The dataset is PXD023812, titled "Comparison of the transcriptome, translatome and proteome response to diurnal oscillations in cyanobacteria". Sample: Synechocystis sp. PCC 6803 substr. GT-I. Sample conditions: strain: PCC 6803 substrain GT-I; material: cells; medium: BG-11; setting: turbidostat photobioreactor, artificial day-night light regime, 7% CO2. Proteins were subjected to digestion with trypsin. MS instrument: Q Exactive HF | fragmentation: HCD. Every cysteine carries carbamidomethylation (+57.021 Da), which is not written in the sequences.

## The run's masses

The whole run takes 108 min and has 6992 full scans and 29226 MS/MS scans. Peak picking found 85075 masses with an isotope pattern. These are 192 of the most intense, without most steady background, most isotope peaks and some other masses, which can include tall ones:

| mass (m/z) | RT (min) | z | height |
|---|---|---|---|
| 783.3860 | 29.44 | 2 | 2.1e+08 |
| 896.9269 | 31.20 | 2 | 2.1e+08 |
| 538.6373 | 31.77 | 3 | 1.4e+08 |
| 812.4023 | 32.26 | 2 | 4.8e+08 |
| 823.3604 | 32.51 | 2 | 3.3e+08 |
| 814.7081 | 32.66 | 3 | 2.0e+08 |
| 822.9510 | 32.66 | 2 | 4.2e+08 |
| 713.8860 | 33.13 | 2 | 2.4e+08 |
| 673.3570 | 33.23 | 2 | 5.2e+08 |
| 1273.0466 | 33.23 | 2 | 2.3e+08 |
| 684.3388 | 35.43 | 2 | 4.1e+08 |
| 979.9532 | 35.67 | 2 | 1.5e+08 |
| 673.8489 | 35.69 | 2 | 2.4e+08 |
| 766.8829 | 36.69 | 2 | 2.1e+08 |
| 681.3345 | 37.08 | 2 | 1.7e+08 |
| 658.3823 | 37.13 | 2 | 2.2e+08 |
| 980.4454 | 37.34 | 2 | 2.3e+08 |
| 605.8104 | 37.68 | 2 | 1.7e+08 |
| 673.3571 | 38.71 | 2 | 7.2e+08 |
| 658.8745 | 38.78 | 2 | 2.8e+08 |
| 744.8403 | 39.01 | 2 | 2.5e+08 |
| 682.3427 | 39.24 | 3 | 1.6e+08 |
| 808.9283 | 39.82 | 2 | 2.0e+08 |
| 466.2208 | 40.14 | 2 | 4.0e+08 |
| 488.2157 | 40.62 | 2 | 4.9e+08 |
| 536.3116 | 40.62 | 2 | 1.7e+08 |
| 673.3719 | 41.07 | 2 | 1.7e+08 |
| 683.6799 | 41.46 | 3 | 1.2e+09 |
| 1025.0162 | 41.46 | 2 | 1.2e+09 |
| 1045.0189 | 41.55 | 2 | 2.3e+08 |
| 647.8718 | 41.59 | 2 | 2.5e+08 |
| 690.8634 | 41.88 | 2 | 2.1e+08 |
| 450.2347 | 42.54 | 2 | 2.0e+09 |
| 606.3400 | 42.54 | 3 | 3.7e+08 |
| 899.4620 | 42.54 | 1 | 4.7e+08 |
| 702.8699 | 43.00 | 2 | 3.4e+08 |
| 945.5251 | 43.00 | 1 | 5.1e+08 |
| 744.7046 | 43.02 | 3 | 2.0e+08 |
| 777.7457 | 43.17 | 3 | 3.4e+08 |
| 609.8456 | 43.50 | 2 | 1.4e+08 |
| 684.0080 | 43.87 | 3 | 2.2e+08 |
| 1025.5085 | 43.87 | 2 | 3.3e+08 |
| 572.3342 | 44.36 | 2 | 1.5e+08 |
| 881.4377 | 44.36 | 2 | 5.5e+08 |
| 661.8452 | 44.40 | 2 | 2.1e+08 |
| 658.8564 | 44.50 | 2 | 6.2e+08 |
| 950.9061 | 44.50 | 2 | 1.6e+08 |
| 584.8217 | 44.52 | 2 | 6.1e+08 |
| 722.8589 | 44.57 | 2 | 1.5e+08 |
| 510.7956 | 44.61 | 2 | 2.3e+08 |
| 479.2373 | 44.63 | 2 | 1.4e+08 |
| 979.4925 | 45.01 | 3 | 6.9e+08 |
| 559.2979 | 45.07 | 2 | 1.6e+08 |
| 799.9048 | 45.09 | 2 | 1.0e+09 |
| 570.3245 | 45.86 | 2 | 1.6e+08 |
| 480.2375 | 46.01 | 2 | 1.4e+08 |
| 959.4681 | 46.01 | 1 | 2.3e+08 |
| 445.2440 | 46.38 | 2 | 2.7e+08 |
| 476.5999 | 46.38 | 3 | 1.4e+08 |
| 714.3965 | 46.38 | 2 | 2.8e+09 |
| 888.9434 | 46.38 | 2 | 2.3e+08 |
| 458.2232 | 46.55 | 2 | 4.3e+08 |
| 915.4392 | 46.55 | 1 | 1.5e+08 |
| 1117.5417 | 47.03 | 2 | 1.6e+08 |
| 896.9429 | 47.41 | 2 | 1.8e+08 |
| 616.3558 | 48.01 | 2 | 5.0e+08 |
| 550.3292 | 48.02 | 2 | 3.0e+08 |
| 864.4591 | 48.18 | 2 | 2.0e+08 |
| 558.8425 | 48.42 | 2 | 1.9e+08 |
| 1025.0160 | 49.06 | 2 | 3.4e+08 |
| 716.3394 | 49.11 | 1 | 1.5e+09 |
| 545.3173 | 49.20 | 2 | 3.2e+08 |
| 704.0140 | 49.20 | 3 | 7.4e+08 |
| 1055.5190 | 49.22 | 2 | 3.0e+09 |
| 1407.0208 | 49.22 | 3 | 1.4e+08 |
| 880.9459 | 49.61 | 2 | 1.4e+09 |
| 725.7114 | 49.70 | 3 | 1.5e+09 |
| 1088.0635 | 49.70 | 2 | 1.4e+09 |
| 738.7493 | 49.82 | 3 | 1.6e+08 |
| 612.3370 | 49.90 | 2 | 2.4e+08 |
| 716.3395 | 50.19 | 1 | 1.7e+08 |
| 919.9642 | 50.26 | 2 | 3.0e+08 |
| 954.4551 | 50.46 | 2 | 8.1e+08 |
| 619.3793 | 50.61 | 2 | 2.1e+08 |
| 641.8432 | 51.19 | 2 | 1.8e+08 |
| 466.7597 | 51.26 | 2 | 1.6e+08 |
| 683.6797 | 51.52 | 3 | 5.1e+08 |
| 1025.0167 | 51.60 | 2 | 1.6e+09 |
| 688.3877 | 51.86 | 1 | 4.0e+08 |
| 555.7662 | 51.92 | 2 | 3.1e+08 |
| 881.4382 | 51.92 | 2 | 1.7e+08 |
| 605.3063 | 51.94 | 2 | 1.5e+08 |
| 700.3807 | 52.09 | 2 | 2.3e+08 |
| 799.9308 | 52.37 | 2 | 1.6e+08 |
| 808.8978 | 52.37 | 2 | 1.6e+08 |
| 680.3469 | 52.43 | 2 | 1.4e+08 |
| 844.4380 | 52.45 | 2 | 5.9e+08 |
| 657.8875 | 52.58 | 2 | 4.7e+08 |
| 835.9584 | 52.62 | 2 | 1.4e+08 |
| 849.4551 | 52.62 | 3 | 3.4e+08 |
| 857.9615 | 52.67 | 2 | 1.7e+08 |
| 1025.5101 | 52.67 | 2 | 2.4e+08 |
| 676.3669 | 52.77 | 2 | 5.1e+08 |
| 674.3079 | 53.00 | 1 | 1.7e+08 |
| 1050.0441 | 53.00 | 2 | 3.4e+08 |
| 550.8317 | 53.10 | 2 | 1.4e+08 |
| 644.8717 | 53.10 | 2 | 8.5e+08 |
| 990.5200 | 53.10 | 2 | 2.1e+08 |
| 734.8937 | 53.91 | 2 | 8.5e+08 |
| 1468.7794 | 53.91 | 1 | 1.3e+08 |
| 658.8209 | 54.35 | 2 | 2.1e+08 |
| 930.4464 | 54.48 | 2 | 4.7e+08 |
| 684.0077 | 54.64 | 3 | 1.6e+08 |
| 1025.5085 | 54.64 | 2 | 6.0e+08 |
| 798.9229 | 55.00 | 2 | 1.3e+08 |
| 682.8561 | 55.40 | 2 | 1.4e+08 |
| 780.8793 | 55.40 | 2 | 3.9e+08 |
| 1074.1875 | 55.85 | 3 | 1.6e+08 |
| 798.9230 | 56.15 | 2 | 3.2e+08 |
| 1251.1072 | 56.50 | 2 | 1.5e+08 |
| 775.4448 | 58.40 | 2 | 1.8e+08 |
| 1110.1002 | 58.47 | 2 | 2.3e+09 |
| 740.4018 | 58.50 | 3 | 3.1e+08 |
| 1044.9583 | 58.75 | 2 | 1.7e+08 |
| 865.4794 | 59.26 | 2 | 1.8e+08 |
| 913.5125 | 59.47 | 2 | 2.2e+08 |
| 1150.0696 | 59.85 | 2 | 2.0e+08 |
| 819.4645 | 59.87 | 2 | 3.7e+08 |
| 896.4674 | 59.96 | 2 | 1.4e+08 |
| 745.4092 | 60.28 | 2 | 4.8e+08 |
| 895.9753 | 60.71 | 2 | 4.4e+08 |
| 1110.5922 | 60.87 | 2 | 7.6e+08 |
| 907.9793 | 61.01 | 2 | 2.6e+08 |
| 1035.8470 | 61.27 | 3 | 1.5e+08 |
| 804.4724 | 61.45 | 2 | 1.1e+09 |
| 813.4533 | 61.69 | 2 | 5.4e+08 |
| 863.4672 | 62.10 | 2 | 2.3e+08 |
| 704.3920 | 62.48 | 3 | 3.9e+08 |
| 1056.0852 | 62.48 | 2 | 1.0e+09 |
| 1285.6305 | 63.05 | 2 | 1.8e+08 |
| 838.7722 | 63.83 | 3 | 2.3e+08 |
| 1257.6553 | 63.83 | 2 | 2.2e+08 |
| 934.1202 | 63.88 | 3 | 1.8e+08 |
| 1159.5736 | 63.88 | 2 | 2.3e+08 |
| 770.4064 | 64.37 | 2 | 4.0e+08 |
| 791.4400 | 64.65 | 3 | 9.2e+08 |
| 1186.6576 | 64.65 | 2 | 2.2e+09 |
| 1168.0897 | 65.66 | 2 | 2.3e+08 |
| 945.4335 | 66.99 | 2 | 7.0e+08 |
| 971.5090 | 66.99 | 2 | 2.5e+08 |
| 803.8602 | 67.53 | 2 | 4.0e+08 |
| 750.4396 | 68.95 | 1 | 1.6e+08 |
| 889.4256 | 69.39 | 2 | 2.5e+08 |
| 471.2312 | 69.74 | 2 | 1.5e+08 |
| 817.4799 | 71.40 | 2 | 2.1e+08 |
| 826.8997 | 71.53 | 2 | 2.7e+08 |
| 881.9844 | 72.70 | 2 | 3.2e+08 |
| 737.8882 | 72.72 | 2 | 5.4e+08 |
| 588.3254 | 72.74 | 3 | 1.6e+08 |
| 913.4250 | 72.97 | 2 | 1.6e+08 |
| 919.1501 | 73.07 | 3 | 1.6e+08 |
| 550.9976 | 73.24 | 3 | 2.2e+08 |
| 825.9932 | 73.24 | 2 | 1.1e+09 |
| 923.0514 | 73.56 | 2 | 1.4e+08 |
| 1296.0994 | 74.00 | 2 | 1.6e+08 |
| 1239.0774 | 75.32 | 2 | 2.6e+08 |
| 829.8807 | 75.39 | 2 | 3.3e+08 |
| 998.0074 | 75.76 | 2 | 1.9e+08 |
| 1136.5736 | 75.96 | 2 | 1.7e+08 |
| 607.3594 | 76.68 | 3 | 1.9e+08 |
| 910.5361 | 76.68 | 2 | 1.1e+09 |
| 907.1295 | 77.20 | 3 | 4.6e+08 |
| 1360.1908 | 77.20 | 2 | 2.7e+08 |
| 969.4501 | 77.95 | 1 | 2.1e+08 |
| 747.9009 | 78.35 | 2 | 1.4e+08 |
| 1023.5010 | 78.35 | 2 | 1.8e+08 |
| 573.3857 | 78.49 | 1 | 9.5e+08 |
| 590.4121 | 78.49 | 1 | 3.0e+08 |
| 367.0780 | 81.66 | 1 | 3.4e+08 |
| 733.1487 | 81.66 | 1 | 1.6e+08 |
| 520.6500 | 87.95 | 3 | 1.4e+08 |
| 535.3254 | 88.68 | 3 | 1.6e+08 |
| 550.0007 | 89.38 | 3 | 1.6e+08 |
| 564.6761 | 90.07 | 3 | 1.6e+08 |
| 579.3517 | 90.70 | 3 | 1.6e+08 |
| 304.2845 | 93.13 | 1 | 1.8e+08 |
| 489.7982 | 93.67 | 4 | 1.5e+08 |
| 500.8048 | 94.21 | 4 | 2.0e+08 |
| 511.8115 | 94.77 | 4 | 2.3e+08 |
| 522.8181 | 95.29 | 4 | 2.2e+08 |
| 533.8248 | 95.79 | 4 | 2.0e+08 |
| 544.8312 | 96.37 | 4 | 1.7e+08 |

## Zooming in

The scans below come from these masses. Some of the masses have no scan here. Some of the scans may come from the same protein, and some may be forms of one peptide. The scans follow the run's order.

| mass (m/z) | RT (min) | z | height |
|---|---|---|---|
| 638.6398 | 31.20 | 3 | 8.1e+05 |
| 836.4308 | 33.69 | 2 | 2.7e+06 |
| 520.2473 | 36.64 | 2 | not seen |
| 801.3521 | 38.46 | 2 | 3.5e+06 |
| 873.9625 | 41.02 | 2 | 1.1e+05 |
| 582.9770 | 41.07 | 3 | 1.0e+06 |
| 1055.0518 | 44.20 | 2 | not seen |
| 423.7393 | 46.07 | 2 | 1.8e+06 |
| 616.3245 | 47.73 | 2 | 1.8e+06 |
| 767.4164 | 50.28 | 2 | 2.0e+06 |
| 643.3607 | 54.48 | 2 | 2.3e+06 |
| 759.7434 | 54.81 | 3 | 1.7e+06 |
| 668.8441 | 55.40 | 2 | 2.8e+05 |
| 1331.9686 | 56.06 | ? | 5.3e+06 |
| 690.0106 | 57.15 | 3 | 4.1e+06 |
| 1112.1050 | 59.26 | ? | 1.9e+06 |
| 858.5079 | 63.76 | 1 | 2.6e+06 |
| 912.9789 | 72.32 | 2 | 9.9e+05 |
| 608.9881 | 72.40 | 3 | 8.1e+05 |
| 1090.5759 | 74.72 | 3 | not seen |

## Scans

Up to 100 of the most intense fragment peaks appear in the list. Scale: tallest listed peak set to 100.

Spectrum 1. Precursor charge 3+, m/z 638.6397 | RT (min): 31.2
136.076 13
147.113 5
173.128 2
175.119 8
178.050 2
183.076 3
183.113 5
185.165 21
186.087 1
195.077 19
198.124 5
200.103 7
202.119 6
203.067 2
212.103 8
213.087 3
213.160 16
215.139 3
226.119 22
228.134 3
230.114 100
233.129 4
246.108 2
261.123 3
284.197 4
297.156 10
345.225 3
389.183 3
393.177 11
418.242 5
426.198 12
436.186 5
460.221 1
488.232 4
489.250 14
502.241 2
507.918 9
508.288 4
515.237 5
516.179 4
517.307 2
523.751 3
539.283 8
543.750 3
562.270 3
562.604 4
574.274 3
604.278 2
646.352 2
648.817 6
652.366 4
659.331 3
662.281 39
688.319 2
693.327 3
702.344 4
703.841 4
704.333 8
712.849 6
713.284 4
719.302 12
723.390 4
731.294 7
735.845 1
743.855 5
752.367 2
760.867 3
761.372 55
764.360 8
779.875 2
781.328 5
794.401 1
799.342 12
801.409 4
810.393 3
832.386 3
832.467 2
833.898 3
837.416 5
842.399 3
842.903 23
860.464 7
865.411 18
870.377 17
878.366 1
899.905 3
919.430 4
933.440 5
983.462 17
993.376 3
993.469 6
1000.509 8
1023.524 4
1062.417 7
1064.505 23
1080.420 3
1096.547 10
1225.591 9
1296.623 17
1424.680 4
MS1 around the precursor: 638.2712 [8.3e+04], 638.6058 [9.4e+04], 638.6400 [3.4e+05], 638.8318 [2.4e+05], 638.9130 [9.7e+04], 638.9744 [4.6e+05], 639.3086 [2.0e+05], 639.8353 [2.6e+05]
Best match: TQYPQAEIIAHPECEK, firm
Protein: Quinolinate synthase (nadA, P74578)
Peak assignments:
136.076: imm Y
147.113: y1
198.124: int(PQ-CO)
200.103: int(QA)
202.119: a2
212.103: b2-H2O
213.087: b2-NH3
226.119: int(PQ)
230.114: b2
233.129: int(YP-CO)
261.123: int(YP)
297.156: int(PQA)
389.183: int(QYP)
393.177: b3
426.198: int(PQAE)
436.186: y3
460.221: int(YPQA)
507.918: y13^3+
516.179: int(PECE)
539.283: int(PQAEI)
562.270: y14^3+
562.604: y14^3+ iso1
648.817: y11^2+
652.366: int(PQAEII)
662.281: y5
703.841: y12-H2O^2+
704.333: y12-NH3^2+
712.849: y12^2+
752.367: y13-H2O^2+
761.372: y13^2+
781.328: y6-H2O
799.342: y6
833.898: y14-H2O^2+
842.903: y14^2+
870.377: y7
983.462: y8
1096.547: y9
1225.591: y10
1296.623: y11
1424.680: y12
Likely co-fragmented peptide: LVAQTAM[Oxidation]ELER (2+, m/z 638.83): y1 175.119, b2 213.160, b3 284.197, y5 693.327, y6 764.360, y7 865.411, y8 993.469, y9 1064.505

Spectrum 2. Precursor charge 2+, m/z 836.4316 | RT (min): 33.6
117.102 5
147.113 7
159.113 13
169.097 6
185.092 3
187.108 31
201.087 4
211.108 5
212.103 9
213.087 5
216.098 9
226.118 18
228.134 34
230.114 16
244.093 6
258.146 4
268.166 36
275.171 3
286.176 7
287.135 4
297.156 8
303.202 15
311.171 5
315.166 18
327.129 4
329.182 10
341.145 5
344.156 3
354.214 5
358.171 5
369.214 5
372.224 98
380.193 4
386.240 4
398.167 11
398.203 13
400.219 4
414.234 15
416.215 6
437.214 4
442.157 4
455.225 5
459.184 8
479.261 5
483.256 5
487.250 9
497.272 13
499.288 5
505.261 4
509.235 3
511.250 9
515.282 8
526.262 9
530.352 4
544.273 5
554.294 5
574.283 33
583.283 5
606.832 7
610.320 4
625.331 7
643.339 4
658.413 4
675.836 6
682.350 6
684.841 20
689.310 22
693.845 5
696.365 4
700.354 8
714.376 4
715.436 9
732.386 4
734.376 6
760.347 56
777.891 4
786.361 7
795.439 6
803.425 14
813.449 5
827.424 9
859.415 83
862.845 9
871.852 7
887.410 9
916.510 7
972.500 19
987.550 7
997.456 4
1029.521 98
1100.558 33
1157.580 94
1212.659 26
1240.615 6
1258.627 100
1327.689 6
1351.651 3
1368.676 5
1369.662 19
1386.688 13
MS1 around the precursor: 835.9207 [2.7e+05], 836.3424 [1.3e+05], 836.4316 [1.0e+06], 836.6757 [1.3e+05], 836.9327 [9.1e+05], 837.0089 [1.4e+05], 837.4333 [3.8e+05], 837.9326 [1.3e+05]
Best match: VSVQTGAGIVADSDPQK, firm
Protein: Anthranilate synthase component 1 (trpE, P20170)
Peak assignments:
147.113: y1
159.113: a2
169.097: b2-H2O
185.092: int(DP-CO)
187.108: b2
212.103: int(QT-H2O)
213.087: int(DP)
226.118: int(PQ)
228.134: int(VQ)
230.114: int(QT)
258.146: y2-NH3
268.166: b3-H2O
275.171: y2
286.176: b3
287.135: int(QTG)
297.156: int(SVQ-H2O)
311.171: int(VQT-H2O)
315.166: int(SVQ)
329.182: int(VQT)
341.145: int(DPQ)
354.214: y3-H2O
358.171: int(QTGA)
372.224: y3
386.240: a4
414.234: b4
416.215: int(SVQT)
487.250: y4
497.272: b5-H2O
515.282: b5
554.294: b6-H2O
574.283: y5
625.331: b7-H2O
643.339: b7
682.350: b8-H2O
684.841: y14-H2O^2+
689.310: y6
693.845: y14^2+
734.376: y15-H2O^2+
760.347: y7
777.891: y16-H2O^2+
795.439: b9-H2O
813.449: b9
827.424: parent-H2O^2+
859.415: y8
972.500: y9
1029.521: y10
1100.558: y11
1157.580: y12
1240.615: y13-H2O
1258.627: y13
1368.676: y14-H2O
1369.662: y14-NH3
1386.688: y14

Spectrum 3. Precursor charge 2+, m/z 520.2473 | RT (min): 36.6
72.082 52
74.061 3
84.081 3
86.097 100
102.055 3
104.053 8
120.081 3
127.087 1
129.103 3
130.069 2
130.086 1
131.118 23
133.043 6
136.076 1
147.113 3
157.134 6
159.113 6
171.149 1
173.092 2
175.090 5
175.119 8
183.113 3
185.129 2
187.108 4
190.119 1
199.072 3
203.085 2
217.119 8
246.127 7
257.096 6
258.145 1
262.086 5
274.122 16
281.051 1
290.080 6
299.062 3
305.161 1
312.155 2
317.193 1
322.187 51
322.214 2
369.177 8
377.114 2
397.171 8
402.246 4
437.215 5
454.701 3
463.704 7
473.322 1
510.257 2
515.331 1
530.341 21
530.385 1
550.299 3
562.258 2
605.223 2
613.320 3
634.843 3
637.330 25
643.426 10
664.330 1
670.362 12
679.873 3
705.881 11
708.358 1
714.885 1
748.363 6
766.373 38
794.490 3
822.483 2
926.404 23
Best match: ICESLDFR, firm
Protein: 4-hydroxy-3-methylbut-2-en-1-yl diphosphate synthase (ferredoxin) (ispG, P73672)
Peak assignments:
86.097: imm L/I
102.055: imm E
120.081: imm F
133.043: imm C(cam)
175.119: y1
246.127: a2
262.086: int(CE-CO)
274.122: b2
290.080: int(CE)
305.161: y2-NH3
322.187: y2
377.114: int(CES)
437.215: y3
454.701: y7-H2O^2+
463.704: y7^2+
550.299: y4
637.330: y5
748.363: y6-H2O
766.373: y6
926.404: y7

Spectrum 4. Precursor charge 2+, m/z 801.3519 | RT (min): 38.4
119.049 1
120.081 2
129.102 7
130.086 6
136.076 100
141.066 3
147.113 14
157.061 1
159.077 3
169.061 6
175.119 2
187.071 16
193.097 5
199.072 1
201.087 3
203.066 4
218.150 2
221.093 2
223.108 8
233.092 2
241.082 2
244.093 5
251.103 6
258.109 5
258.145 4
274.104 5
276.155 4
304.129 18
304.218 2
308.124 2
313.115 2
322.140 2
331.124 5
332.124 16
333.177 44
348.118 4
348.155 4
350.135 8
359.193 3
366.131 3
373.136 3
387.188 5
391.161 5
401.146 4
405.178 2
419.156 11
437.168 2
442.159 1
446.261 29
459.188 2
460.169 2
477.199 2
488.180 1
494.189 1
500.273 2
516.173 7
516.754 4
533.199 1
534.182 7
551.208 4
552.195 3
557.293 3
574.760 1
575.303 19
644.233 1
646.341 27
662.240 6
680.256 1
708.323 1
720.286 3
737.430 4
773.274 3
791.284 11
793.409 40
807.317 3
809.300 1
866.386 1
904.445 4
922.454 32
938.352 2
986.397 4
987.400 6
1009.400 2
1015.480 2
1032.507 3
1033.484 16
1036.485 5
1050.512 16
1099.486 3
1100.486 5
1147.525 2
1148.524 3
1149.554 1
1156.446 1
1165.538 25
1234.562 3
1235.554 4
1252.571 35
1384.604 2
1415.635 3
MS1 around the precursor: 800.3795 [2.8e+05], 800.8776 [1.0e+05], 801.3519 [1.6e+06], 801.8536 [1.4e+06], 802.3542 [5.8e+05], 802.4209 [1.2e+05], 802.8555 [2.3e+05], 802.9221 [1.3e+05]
Best match: EGYSDQEFAEIGEK, firm
Protein: 4-hydroxy-3-methylbut-2-en-1-yl diphosphate synthase (ferredoxin) (ispG, P73672)
Peak assignments:
120.081: imm F
129.102: y1-H2O
130.086: y1-NH3
136.076: imm Y
147.113: y1
159.077: a2
169.061: b2-H2O
187.071: b2
193.097: int(GY-CO)
201.087: int(AE)
203.066: int(SD)
221.093: int(GY)
223.108: int(YS-CO)
233.092: int(YS-H2O)
244.093: int(DQ)
251.103: int(YS)
258.109: int(QE)
258.145: y2-H2O
276.155: y2
308.124: int(GYS)
313.115: int(SDQ-H2O)
322.140: a3
331.124: int(SDQ)
332.124: b3-H2O
333.177: y3
348.118: int(YSD-H2O)
348.155: int(EFA)
350.135: b3
366.131: int(YSD)
373.136: int(DQE)
405.178: int(QEF)
419.156: b4-H2O
437.168: b4
446.261: y4
460.169: int(SDQE)
477.199: int(EFAE)
494.189: int(YSDQ)
516.754: y9-H2O^2+
534.182: b5-H2O
552.195: b5
557.293: y5-H2O
574.760: y10-NH3^2+
575.303: y5
646.341: y6
662.240: b6-H2O
680.256: b6
708.323: y12^2+
791.284: b7-H2O
793.409: y7
809.300: b7
904.445: y8-H2O
922.454: y8
938.352: b8-H2O
1009.400: b9-H2O
1032.507: y9-H2O
1033.484: y9-NH3
1050.512: y9
1147.525: y10-H2O
1156.446: b10
1165.538: y10
1234.562: y11-H2O
1235.554: y11-NH3
1252.571: y11
1415.635: y12

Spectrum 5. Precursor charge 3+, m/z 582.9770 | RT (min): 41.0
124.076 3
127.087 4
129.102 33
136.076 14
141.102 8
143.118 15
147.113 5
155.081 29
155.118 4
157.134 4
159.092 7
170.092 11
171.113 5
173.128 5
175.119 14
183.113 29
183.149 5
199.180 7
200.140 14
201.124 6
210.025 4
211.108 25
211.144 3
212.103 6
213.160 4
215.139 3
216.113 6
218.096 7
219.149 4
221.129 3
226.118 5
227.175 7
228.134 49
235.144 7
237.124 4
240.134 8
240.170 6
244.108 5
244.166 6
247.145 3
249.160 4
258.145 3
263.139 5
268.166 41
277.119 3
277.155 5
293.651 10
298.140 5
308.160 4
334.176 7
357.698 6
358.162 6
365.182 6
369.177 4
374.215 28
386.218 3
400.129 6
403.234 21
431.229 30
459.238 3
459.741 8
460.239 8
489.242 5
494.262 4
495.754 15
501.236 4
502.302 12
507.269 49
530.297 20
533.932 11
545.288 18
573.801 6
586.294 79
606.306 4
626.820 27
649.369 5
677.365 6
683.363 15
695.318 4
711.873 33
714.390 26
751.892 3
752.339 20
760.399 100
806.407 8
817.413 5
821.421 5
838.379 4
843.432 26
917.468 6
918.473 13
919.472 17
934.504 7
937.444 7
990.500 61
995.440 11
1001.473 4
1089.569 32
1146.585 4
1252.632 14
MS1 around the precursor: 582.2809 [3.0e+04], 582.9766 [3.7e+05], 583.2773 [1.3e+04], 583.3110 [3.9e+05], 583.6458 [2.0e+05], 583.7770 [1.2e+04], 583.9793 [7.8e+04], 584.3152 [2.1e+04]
Best match: INPGLYVFEKPDAQR, firm
Protein: 4-hydroxy-3-methylbut-2-en-1-yl diphosphate synthase (ferredoxin) (ispG, P73672)
Peak assignments:
127.087: int(PG-CO)
136.076: imm Y
143.118: int(GL-CO)
155.081: int(PG)
171.113: int(GL)
175.119: y1
200.140: a2
211.108: b2-NH3
212.103: int(NP)
219.149: int(VF-CO)
228.134: b2
235.144: int(YV-CO)
240.134: int(EK-H2O)
247.145: int(VF)
249.160: int(LY-CO)
258.145: int(EK)
263.139: int(YV)
268.166: int(PGL)
277.119: int(FE)
277.155: int(LY)
293.651: y5^2+
308.160: b3-NH3
334.176: int(GLY)
357.698: y6^2+
365.182: b4-NH3
374.215: y3
431.229: int(PGLY)
489.242: y4
495.754: y8^2+
507.269: y13^3+
530.297: int(PGLYV)
545.288: y9^2+
586.294: y5
626.820: y10^2+
677.365: int(PGLYVF)
683.363: y11^2+
711.873: y12^2+
714.390: y6
751.892: y13-NH3^2+
760.399: y13^2+
817.413: y14^2+
843.432: y7
990.500: y8
1089.569: y9
1252.632: y10

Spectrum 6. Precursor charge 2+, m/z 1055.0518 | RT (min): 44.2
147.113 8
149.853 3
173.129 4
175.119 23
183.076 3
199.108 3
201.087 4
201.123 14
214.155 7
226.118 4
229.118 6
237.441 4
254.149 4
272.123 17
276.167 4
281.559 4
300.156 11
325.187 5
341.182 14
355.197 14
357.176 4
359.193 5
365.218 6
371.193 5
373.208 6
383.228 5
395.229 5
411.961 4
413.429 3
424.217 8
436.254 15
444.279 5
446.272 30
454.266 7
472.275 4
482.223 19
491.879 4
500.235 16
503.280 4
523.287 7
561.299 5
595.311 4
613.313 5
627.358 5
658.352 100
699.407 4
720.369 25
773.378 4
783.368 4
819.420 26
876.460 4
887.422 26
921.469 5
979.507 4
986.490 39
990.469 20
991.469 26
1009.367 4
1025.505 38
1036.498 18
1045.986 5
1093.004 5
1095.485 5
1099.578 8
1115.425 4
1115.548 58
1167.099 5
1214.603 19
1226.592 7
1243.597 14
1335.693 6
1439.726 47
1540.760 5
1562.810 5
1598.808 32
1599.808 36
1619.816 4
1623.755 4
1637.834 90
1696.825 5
Best match: VTASLPTPVQPEFDTTIHR, firm
Protein: 4-hydroxy-3-methylbut-2-en-1-yl diphosphate synthase (ferredoxin) (ispG, P73672)
Peak assignments:
173.129: a2
175.119: y1
201.123: b2
254.149: b3-H2O
325.187: int(PVQ)
341.182: b4-H2O
359.193: b4
373.208: int(TASL)
395.229: int(PTPV)
444.279: a5
454.266: b5-H2O
472.275: b5
523.287: int(PTPVQ)
627.358: y5
720.369: y12^2+
819.420: y14^2+
1115.548: y9
1226.592: y10-NH3
1243.597: y10
1439.726: y12
1540.760: y13
1619.816: y14-H2O
1637.834: y14

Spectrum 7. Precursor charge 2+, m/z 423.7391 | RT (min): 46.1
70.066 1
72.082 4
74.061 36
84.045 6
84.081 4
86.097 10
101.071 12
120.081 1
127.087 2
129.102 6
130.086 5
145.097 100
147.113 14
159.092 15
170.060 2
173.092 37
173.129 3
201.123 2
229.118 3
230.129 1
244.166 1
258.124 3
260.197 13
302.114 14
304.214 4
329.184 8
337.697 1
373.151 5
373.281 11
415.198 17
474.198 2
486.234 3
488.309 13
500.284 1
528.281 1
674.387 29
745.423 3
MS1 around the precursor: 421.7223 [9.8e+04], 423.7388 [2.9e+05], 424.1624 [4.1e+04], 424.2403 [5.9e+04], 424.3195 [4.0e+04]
Best match: TAWDLLK, firm
Protein: Anthranilate synthase component 1 (trpE, P20170)
Peak assignments:
74.061: a1
84.081: imm K-NH3
86.097: imm L/I
129.102: y1-H2O
130.086: y1-NH3
145.097: a2
147.113: y1
159.092: imm W
173.092: b2
201.123: int(DL-CO)
229.118: int(DL)
230.129: int(AW-CO)
258.124: int(AW)
260.197: y2
302.114: int(WD)
329.184: y5-NH3^2+
337.697: y5^2+
373.151: int(AWD)
373.281: y3
415.198: int(WDL)
474.198: b4
486.234: int(AWDL)
488.309: y4
528.281: int(WDLL)
674.387: y5
745.423: y6

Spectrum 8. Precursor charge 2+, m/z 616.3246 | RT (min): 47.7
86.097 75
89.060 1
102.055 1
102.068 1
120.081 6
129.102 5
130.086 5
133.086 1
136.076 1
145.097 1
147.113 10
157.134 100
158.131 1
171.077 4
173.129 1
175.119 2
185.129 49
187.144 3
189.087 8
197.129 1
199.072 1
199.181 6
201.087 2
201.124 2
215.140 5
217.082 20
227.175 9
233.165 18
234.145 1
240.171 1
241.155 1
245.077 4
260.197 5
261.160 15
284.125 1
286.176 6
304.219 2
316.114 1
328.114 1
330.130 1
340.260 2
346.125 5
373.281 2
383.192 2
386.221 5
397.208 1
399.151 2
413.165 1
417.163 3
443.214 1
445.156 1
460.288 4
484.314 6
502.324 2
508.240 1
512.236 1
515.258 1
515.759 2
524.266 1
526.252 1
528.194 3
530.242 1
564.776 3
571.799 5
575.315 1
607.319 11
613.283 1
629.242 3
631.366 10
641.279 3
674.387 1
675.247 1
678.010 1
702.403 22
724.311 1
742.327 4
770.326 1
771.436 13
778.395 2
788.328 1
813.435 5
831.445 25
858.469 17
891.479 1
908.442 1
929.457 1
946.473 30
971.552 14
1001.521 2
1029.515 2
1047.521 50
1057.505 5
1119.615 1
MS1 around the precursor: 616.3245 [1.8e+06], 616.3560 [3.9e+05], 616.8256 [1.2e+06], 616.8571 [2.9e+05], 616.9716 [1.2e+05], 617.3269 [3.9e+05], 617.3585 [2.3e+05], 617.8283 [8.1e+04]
Best match: unknown
Part of the spectrum fits: IFISPVDSVVR (2+, m/z 616.36): y1 175.119, b2 261.160, y4 460.288, y5 575.315, y6 674.387, y7 771.436, y8 858.469, y9 971.552

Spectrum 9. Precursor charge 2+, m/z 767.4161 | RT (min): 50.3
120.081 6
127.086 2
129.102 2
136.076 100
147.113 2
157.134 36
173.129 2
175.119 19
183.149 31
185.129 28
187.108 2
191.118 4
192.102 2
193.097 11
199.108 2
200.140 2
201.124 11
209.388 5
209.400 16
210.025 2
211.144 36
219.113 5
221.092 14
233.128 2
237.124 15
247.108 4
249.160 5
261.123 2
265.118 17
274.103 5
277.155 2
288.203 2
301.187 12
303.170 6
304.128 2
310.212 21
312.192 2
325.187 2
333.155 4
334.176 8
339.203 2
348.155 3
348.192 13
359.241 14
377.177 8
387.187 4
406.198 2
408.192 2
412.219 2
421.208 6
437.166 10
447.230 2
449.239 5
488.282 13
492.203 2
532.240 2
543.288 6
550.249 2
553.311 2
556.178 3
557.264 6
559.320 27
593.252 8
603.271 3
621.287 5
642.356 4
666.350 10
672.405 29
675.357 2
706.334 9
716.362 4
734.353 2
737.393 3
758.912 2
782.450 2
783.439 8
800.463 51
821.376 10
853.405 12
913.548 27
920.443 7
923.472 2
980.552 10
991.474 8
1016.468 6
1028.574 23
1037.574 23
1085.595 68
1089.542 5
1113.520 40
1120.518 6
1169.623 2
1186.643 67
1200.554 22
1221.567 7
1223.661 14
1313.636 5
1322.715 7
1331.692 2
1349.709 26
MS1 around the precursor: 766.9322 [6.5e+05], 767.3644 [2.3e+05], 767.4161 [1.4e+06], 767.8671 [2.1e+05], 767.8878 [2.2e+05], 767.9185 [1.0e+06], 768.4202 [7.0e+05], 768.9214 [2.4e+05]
Best match: ALYTGDIQLAEAIR, firm
Protein: 1-(5-phosphoribosyl)-5-[(5-phosphoribosylamino)methylideneamino] imidazole-4-carboxamide isomerase (hisA, P74561)
Peak assignments:
136.076: imm Y
157.134: a2
175.119: y1
185.129: b2
237.124: int(YT-CO)
247.108: int(YT-H2O)
249.160: int(LY-CO)
265.118: int(YT)
274.103: int(TGD)
277.155: int(LY)
288.203: y2
348.192: b3
359.241: y3
387.187: int(TGDI)
437.166: int(YTGD)
449.239: b4
488.282: y4
559.320: y5
603.271: b6-H2O
621.287: b6
666.350: y12-H2O^2+
672.405: y6
675.357: y12^2+
716.362: b7-H2O
758.912: parent-NH3^2+
782.450: y7-H2O
783.439: y7-NH3
800.463: y7
913.548: y8
1028.574: y9
1085.595: y10
1169.623: y11-NH3
1186.643: y11
1331.692: y12-H2O
1349.709: y12

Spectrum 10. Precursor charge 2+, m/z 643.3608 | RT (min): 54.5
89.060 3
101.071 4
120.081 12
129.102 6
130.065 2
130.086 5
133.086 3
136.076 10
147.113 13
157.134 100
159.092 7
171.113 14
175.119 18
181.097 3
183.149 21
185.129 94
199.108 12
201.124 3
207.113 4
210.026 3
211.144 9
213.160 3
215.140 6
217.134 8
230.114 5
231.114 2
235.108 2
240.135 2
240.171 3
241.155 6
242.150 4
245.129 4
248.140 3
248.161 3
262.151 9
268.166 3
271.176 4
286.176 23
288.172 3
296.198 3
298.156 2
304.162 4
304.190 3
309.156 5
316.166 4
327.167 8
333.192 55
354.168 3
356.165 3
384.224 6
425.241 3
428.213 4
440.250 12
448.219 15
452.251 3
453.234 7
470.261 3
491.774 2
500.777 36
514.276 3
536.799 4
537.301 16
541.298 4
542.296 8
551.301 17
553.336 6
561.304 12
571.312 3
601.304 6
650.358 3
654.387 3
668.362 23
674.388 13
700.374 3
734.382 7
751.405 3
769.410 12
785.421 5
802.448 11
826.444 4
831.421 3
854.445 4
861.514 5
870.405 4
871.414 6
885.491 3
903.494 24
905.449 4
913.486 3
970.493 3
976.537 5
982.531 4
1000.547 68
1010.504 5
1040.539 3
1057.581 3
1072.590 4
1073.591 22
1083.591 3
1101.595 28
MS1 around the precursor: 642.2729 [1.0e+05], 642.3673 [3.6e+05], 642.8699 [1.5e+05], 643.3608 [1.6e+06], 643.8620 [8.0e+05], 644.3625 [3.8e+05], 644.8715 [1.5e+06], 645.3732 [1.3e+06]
Best match: AITPTQLLDWK, firm
Protein: 3-methyl-2-oxobutanoate hydroxymethyltransferase (panB, P52997)
Peak assignments:
101.071: imm Q
129.102: y1-H2O
130.086: y1-NH3
147.113: y1
157.134: a2
159.092: imm W
171.113: int(TP-CO)
181.097: int(TP-H2O)
185.129: b2
199.108: int(TP)
215.140: int(IT)
230.114: int(TQ)
242.150: int(QL)
268.166: b3-H2O
286.176: b3
309.156: int(PTQ-H2O)
316.166: y2-NH3
327.167: int(PTQ)
333.192: y2
428.213: int(TPTQ)
440.250: int(PTQL)
448.219: y3
452.251: y7^2+
470.261: int(QLLD)
491.774: y8-H2O^2+
500.777: y8^2+
542.296: y9-H2O^2+
551.301: y9^2+
553.336: int(PTQLL)
561.304: y4
668.362: int(PTQLLD)
674.388: y5
785.421: y6-NH3
802.448: y6
885.491: y7-H2O
903.494: y7
982.531: y8-H2O
1000.547: y8
1083.591: y9-H2O
1101.595: y9

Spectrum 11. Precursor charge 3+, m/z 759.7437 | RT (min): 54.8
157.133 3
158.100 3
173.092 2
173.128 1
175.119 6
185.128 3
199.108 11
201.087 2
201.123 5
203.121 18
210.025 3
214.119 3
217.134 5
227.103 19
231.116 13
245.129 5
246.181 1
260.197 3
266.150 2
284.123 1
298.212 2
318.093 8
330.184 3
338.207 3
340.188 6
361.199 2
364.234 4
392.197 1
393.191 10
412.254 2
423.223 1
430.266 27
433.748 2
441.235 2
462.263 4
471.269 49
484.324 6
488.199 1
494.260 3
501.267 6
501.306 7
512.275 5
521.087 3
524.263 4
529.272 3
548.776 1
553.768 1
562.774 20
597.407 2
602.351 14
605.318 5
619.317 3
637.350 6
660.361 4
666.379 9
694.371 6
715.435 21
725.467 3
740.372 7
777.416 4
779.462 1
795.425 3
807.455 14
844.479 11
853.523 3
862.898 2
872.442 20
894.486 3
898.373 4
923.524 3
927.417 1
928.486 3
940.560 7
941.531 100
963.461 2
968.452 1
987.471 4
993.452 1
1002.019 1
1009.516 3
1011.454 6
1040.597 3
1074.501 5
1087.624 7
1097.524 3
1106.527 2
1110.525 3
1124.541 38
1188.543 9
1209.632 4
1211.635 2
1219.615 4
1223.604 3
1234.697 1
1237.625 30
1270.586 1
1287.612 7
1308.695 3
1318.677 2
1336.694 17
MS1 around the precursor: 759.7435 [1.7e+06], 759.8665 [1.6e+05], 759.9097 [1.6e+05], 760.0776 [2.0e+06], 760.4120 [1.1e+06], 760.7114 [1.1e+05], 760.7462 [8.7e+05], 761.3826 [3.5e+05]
Best match: LLHCLGLSDDLVPELTAPSVK, firm
Protein: Cyanate hydratase (cynS, Q55367)
Peak assignments:
173.092: int(TA)
173.128: int(LS-CO)
199.108: int(PE-CO)
201.123: int(LS)
227.103: int(PE)
246.181: y2
318.093: int(SDD)
340.188: int(PEL)
364.234: b3
412.254: y4-H2O
430.266: y4
441.235: int(PELT)
462.263: y9-H2O^2+
471.269: y9^2+
501.306: y5
512.275: int(PELTA)
524.263: b4
553.768: b10-H2O^2+
562.774: b10^2+
602.351: y6
619.317: b11^2+
637.350: b5
666.379: a6
694.371: b6
715.435: y7
779.462: a7
807.455: b7
844.479: y8
894.486: b8
923.524: y9-H2O
941.531: y9
1009.516: b9
1040.597: y10
1106.527: b10-H2O
1124.541: b10
1209.632: a11
1219.615: b11-H2O
1237.625: b11
1308.695: a12
1318.677: b12-H2O
1336.694: b12
Likely co-fragmented peptide: GEPFFSQQLPVLR (2+, m/z 759.41): y1 175.119, b3 284.123, y4 484.324, y5 597.407, y6 725.467, y7 853.523, y8 940.560, y9 1087.624, y10 1234.697

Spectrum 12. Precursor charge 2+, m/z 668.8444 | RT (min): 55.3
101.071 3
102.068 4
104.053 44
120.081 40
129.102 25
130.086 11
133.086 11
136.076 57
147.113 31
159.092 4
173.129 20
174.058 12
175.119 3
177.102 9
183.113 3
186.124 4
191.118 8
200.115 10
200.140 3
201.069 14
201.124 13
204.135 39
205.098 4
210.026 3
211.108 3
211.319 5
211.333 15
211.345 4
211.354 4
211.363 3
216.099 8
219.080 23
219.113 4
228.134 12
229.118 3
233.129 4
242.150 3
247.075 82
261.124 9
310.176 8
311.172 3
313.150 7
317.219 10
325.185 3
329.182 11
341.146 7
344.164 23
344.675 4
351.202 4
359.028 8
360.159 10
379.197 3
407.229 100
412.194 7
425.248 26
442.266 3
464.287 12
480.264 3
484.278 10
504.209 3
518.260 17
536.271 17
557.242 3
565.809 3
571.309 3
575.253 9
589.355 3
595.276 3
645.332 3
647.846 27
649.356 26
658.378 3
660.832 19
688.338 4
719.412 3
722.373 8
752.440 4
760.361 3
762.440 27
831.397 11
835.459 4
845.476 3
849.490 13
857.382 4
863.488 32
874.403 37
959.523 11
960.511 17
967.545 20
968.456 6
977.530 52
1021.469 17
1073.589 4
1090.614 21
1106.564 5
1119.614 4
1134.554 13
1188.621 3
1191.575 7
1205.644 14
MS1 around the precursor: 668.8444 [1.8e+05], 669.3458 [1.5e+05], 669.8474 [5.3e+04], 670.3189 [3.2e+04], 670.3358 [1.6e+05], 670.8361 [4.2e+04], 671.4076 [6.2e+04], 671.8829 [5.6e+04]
Best match: MDINTLLEPYK, firm
Protein: tetrahydrofolate synthase (folC, P73842)
Peak assignments:
104.053: imm M
129.102: y1-H2O
130.086: y1-NH3
136.076: imm Y
147.113: y1
200.140: int(IN-CO)
201.124: int(DI-CO)
216.099: int(NT)
219.080: a2
228.134: int(IN)
229.118: int(DI)
233.129: int(PY-CO)
247.075: b2
261.124: int(PY)
310.176: y2
311.172: int(INT-H2O)
325.185: y5^2+
329.182: int(INT)
360.159: b3
407.229: y3
442.266: int(INTL)
480.264: y8-H2O^2+
518.260: y4-H2O
536.271: y4
557.242: b5-H2O
575.253: b5
649.356: y5
688.338: b6
762.440: y6
845.476: y7-H2O
863.488: y7
959.523: y8-H2O
960.511: y8-NH3
977.530: y8
1073.589: y9-NH3
1090.614: y9
1188.621: y10-NH3
1205.644: y10

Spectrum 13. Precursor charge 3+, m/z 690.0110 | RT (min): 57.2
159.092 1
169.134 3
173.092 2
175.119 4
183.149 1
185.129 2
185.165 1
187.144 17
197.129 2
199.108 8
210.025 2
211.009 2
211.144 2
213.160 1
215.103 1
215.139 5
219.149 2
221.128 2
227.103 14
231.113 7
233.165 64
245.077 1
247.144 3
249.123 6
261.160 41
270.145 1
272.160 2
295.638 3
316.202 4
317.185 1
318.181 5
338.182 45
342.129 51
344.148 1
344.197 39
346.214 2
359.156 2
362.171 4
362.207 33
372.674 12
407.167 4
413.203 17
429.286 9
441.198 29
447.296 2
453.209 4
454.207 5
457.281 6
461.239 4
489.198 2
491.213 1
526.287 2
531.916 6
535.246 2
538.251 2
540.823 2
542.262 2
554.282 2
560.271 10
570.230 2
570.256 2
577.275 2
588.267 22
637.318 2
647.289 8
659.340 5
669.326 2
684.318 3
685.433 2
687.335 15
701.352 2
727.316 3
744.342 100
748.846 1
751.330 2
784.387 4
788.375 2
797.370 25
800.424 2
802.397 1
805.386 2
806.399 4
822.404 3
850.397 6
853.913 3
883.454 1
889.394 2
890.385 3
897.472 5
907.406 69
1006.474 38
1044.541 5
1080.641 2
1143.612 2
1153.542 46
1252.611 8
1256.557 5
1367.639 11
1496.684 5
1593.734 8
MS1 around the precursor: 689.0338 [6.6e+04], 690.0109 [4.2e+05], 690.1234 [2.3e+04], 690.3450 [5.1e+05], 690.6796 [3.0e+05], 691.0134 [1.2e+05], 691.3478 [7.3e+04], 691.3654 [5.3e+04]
Best match: LFTLPEDVFVYPGHDYR, firm
Protein: Slr1259 protein (slr1259, P73799)
Peak assignments:
175.119: y1
183.149: int(LP-CO)
187.144: int(TL-CO)
197.129: int(TL-H2O)
199.108: int(PE-CO)
211.144: int(LP)
215.103: int(DV)
215.139: int(TL)
219.149: int(VF-CO)
221.128: int(FT-CO)
227.103: int(PE)
231.113: int(FT-H2O)
233.165: a2
245.077: int(ED)
247.144: int(VF)
249.123: int(FT)
261.160: b2
295.638: y4^2+
338.182: y2
342.129: int(PED)
344.197: b3-H2O
346.214: int(VFV)
362.171: int(DVF)
362.207: b3
372.674: y6^2+
407.167: int(PGHD)
441.198: int(PEDV)
453.209: y3
454.207: y7^2+
457.281: b4-H2O
461.239: int(DVFV)
491.213: int(EDVF)
570.230: int(PGHDY)
577.275: y9^2+
588.267: int(PEDVF)
647.289: y5
684.318: y11^2+
687.335: int(PEDVFV)
727.316: y6-NH3
744.342: y6
748.846: y12^2+
797.370: y13^2+
853.913: y14^2+
889.394: y7-H2O
890.385: y7-NH3
897.472: b8-H2O
907.406: y7
1006.474: y8
1044.541: b9-H2O
1143.612: b10-H2O
1153.542: y9
1252.611: y10
1367.639: y11
1496.684: y12
1593.734: y13

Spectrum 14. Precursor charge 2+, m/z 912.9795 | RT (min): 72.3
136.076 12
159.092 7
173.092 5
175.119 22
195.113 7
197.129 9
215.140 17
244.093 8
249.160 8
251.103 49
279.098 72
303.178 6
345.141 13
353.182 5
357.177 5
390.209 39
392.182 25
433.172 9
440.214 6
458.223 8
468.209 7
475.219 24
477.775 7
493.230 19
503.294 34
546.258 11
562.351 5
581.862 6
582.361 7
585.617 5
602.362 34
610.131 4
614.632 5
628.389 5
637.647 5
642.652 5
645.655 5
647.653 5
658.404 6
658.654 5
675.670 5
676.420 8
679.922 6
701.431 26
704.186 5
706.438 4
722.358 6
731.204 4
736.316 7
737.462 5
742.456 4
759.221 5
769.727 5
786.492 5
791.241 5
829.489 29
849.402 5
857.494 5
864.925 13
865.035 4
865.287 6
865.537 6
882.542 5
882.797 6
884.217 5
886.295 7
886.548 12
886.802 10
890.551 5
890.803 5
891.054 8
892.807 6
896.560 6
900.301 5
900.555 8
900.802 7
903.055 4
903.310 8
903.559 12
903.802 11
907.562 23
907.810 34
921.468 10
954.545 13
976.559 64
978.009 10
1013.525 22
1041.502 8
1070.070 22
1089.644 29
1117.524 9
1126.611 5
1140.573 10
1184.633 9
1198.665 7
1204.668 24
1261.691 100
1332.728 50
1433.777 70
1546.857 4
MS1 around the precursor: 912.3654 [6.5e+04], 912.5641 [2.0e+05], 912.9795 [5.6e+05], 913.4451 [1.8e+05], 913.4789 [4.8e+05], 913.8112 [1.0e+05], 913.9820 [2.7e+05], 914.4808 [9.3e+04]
Best match: DYITAGDIFQVVLSQR, firm
Protein: Anthranilate synthase component 1 (trpE, P20170)
Peak assignments:
136.076: imm Y
173.092: int(TA)
175.119: y1
197.129: int(IT-H2O)
215.140: int(IT)
244.093: int(AGD)
251.103: a2
279.098: b2
303.178: y2
345.141: int(TAGD)
357.177: int(AGDI)
390.209: y3
392.182: b3
475.219: b4-H2O
493.230: b4
503.294: y4
546.258: b5-H2O
602.362: y5
701.431: y6
736.316: b7
829.489: y7
849.402: b8
976.559: y8
1089.644: y9
1204.668: y10
1261.691: y11
1332.728: y12
1433.777: y13
1546.857: y14

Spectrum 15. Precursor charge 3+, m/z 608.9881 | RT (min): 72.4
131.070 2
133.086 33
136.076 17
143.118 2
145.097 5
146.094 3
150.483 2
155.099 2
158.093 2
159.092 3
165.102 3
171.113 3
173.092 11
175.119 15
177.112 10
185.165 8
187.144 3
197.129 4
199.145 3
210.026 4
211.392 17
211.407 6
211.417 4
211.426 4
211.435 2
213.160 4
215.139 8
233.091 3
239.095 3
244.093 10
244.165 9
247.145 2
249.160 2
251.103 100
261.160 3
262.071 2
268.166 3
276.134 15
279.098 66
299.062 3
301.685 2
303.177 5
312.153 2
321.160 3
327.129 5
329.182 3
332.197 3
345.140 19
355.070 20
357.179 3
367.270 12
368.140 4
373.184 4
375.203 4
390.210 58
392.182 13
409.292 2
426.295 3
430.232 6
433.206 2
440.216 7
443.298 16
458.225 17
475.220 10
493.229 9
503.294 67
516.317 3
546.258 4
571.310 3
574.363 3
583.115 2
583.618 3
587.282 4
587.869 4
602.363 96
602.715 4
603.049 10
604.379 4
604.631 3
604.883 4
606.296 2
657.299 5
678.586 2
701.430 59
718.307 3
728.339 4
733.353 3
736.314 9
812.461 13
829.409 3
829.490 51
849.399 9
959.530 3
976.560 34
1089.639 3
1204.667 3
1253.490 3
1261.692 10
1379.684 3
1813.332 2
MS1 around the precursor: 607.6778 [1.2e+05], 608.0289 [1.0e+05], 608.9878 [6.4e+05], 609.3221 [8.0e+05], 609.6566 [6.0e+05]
The same neutral mass as scan 14, in a different charge state and at about the same time. The peaks in common include scan 14's y4, y5, y6, y7, y8, y9, y10 and y11.
Best match: DYITAGDIFQVVLSQR, firm
Protein: Anthranilate synthase component 1 (trpE, P20170)
Peak assignments:
136.076: imm Y
145.097: int(TA-CO)
158.093: y1-NH3
173.092: int(TA)
175.119: y1
185.165: int(VL-CO)
187.144: int(IT-CO)
197.129: int(IT-H2O)
199.145: int(VV)
213.160: int(VL)
215.139: int(IT)
244.093: int(AGD)
251.103: a2
261.160: int(IF)
276.134: int(FQ)
279.098: b2
301.685: y5^2+
303.177: y2
329.182: int(LSQ)
345.140: int(TAGD)
357.179: int(AGDI)
373.184: y3-NH3
375.203: int(FQV)
390.210: y3
392.182: b3
433.206: int(GDIF)
475.220: b4-H2O
493.229: b4
503.294: y4
546.258: b5-H2O
602.363: y5
701.430: y6
718.307: b7-H2O
736.314: b7
812.461: y7-NH3
829.490: y7
849.399: b8
959.530: y8-NH3
976.560: y8
1089.639: y9
1204.667: y10
1261.692: y11

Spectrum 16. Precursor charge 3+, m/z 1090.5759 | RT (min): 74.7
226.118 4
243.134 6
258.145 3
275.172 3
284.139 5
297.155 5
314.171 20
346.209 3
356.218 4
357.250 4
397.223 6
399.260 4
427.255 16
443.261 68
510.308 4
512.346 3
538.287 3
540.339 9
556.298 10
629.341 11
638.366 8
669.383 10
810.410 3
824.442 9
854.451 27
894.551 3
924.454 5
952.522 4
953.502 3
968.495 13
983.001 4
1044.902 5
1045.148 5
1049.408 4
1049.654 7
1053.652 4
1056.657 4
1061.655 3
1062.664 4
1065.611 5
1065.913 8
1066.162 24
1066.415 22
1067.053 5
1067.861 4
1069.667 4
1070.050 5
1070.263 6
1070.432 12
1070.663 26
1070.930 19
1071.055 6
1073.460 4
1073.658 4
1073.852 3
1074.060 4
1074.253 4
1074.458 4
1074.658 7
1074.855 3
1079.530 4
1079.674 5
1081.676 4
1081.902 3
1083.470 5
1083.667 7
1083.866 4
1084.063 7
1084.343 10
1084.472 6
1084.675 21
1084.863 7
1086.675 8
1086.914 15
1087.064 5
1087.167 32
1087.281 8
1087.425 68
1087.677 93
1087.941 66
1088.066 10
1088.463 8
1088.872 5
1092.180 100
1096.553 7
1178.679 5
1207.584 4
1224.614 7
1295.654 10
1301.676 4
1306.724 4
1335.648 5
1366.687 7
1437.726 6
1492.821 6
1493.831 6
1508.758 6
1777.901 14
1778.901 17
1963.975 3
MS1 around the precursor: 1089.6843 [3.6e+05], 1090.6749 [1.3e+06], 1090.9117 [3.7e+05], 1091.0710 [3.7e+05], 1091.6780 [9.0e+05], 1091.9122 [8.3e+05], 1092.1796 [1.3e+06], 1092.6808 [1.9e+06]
Best match: ALEILEPWLLQWPTAAAAAQQNPQWPAQK, firm
Protein: Sll0072 protein (sll0072, Q55133)
Peak assignments:
258.145: y2-NH3
275.172: y2
297.155: int(PAQ)
314.171: b3
346.209: y3
356.218: int(LEI)
397.223: int(PWL)
399.260: a4
427.255: b4
443.261: y4
510.308: int(PWLL)
512.346: a5
540.339: b5
629.341: y5
638.366: int(PWLLQ)
669.383: b6
824.442: int(PWLLQW)
854.451: y7
952.522: b8
968.495: y8
1079.530: y9-NH3
1096.553: y9
1178.679: b10
1207.584: y10-NH3
1224.614: y10
1295.654: y11
1366.687: y12
1437.726: y13
1492.821: b12
1493.831: b12 iso1
1508.758: y14
1777.901: y17
1778.901: y17 iso1
1963.975: y18

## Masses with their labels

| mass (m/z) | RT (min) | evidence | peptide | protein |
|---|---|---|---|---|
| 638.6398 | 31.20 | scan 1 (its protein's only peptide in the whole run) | TQYPQAEIIAHPECEK | nadA (rests on one peptide) |
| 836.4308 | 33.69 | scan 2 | VSVQTGAGIVADSDPQK | trpE |
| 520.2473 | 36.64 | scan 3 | ICESLDFR | ispG |
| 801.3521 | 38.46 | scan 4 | EGYSDQEFAEIGEK | ispG |
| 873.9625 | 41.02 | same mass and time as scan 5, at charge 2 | INPGLYVFEKPDAQR | ispG |
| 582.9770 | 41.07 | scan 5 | INPGLYVFEKPDAQR | ispG |
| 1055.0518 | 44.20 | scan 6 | VTASLPTPVQPEFDTTIHR | ispG |
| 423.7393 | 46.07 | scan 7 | TAWDLLK | trpE |
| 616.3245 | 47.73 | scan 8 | unassigned | - |
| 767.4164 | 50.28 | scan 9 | ALYTGDIQLAEAIR | hisA |
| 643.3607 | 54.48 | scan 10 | AITPTQLLDWK | panB |
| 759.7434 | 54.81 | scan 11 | LLHCLGLSDDLVPELTAPSVK | cynS |
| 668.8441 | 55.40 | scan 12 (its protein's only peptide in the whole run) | MDINTLLEPYK | folC (rests on one peptide) |
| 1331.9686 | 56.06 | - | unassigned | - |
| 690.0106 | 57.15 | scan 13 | LFTLPEDVFVYPGHDYR | Slr1259 protein (P73799) |
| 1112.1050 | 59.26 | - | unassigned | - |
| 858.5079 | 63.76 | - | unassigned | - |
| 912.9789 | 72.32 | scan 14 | DYITAGDIFQVVLSQR | trpE |
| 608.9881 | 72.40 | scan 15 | DYITAGDIFQVVLSQR | trpE |
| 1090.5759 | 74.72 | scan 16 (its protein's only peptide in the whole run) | ALEILEPWLLQWPTAAAAAQQNPQWPAQK | Sll0072 protein (Q55133) (rests on one peptide) |

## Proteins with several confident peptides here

- Scans 2, 7, 14 and 15: 3 peptides of Anthranilate synthase component 1 (trpE, P20170). These scans cover residues 245-260, 401-407 and 472-488 of its 508 residues.
- Scans 3, 4, 5 and 6: 4 peptides of 4-hydroxy-3-methylbut-2-en-1-yl diphosphate synthase (ferredoxin) (ispG, P73672). These scans cover residues 2-20, 123-151 and 204-211 of its 403 residues.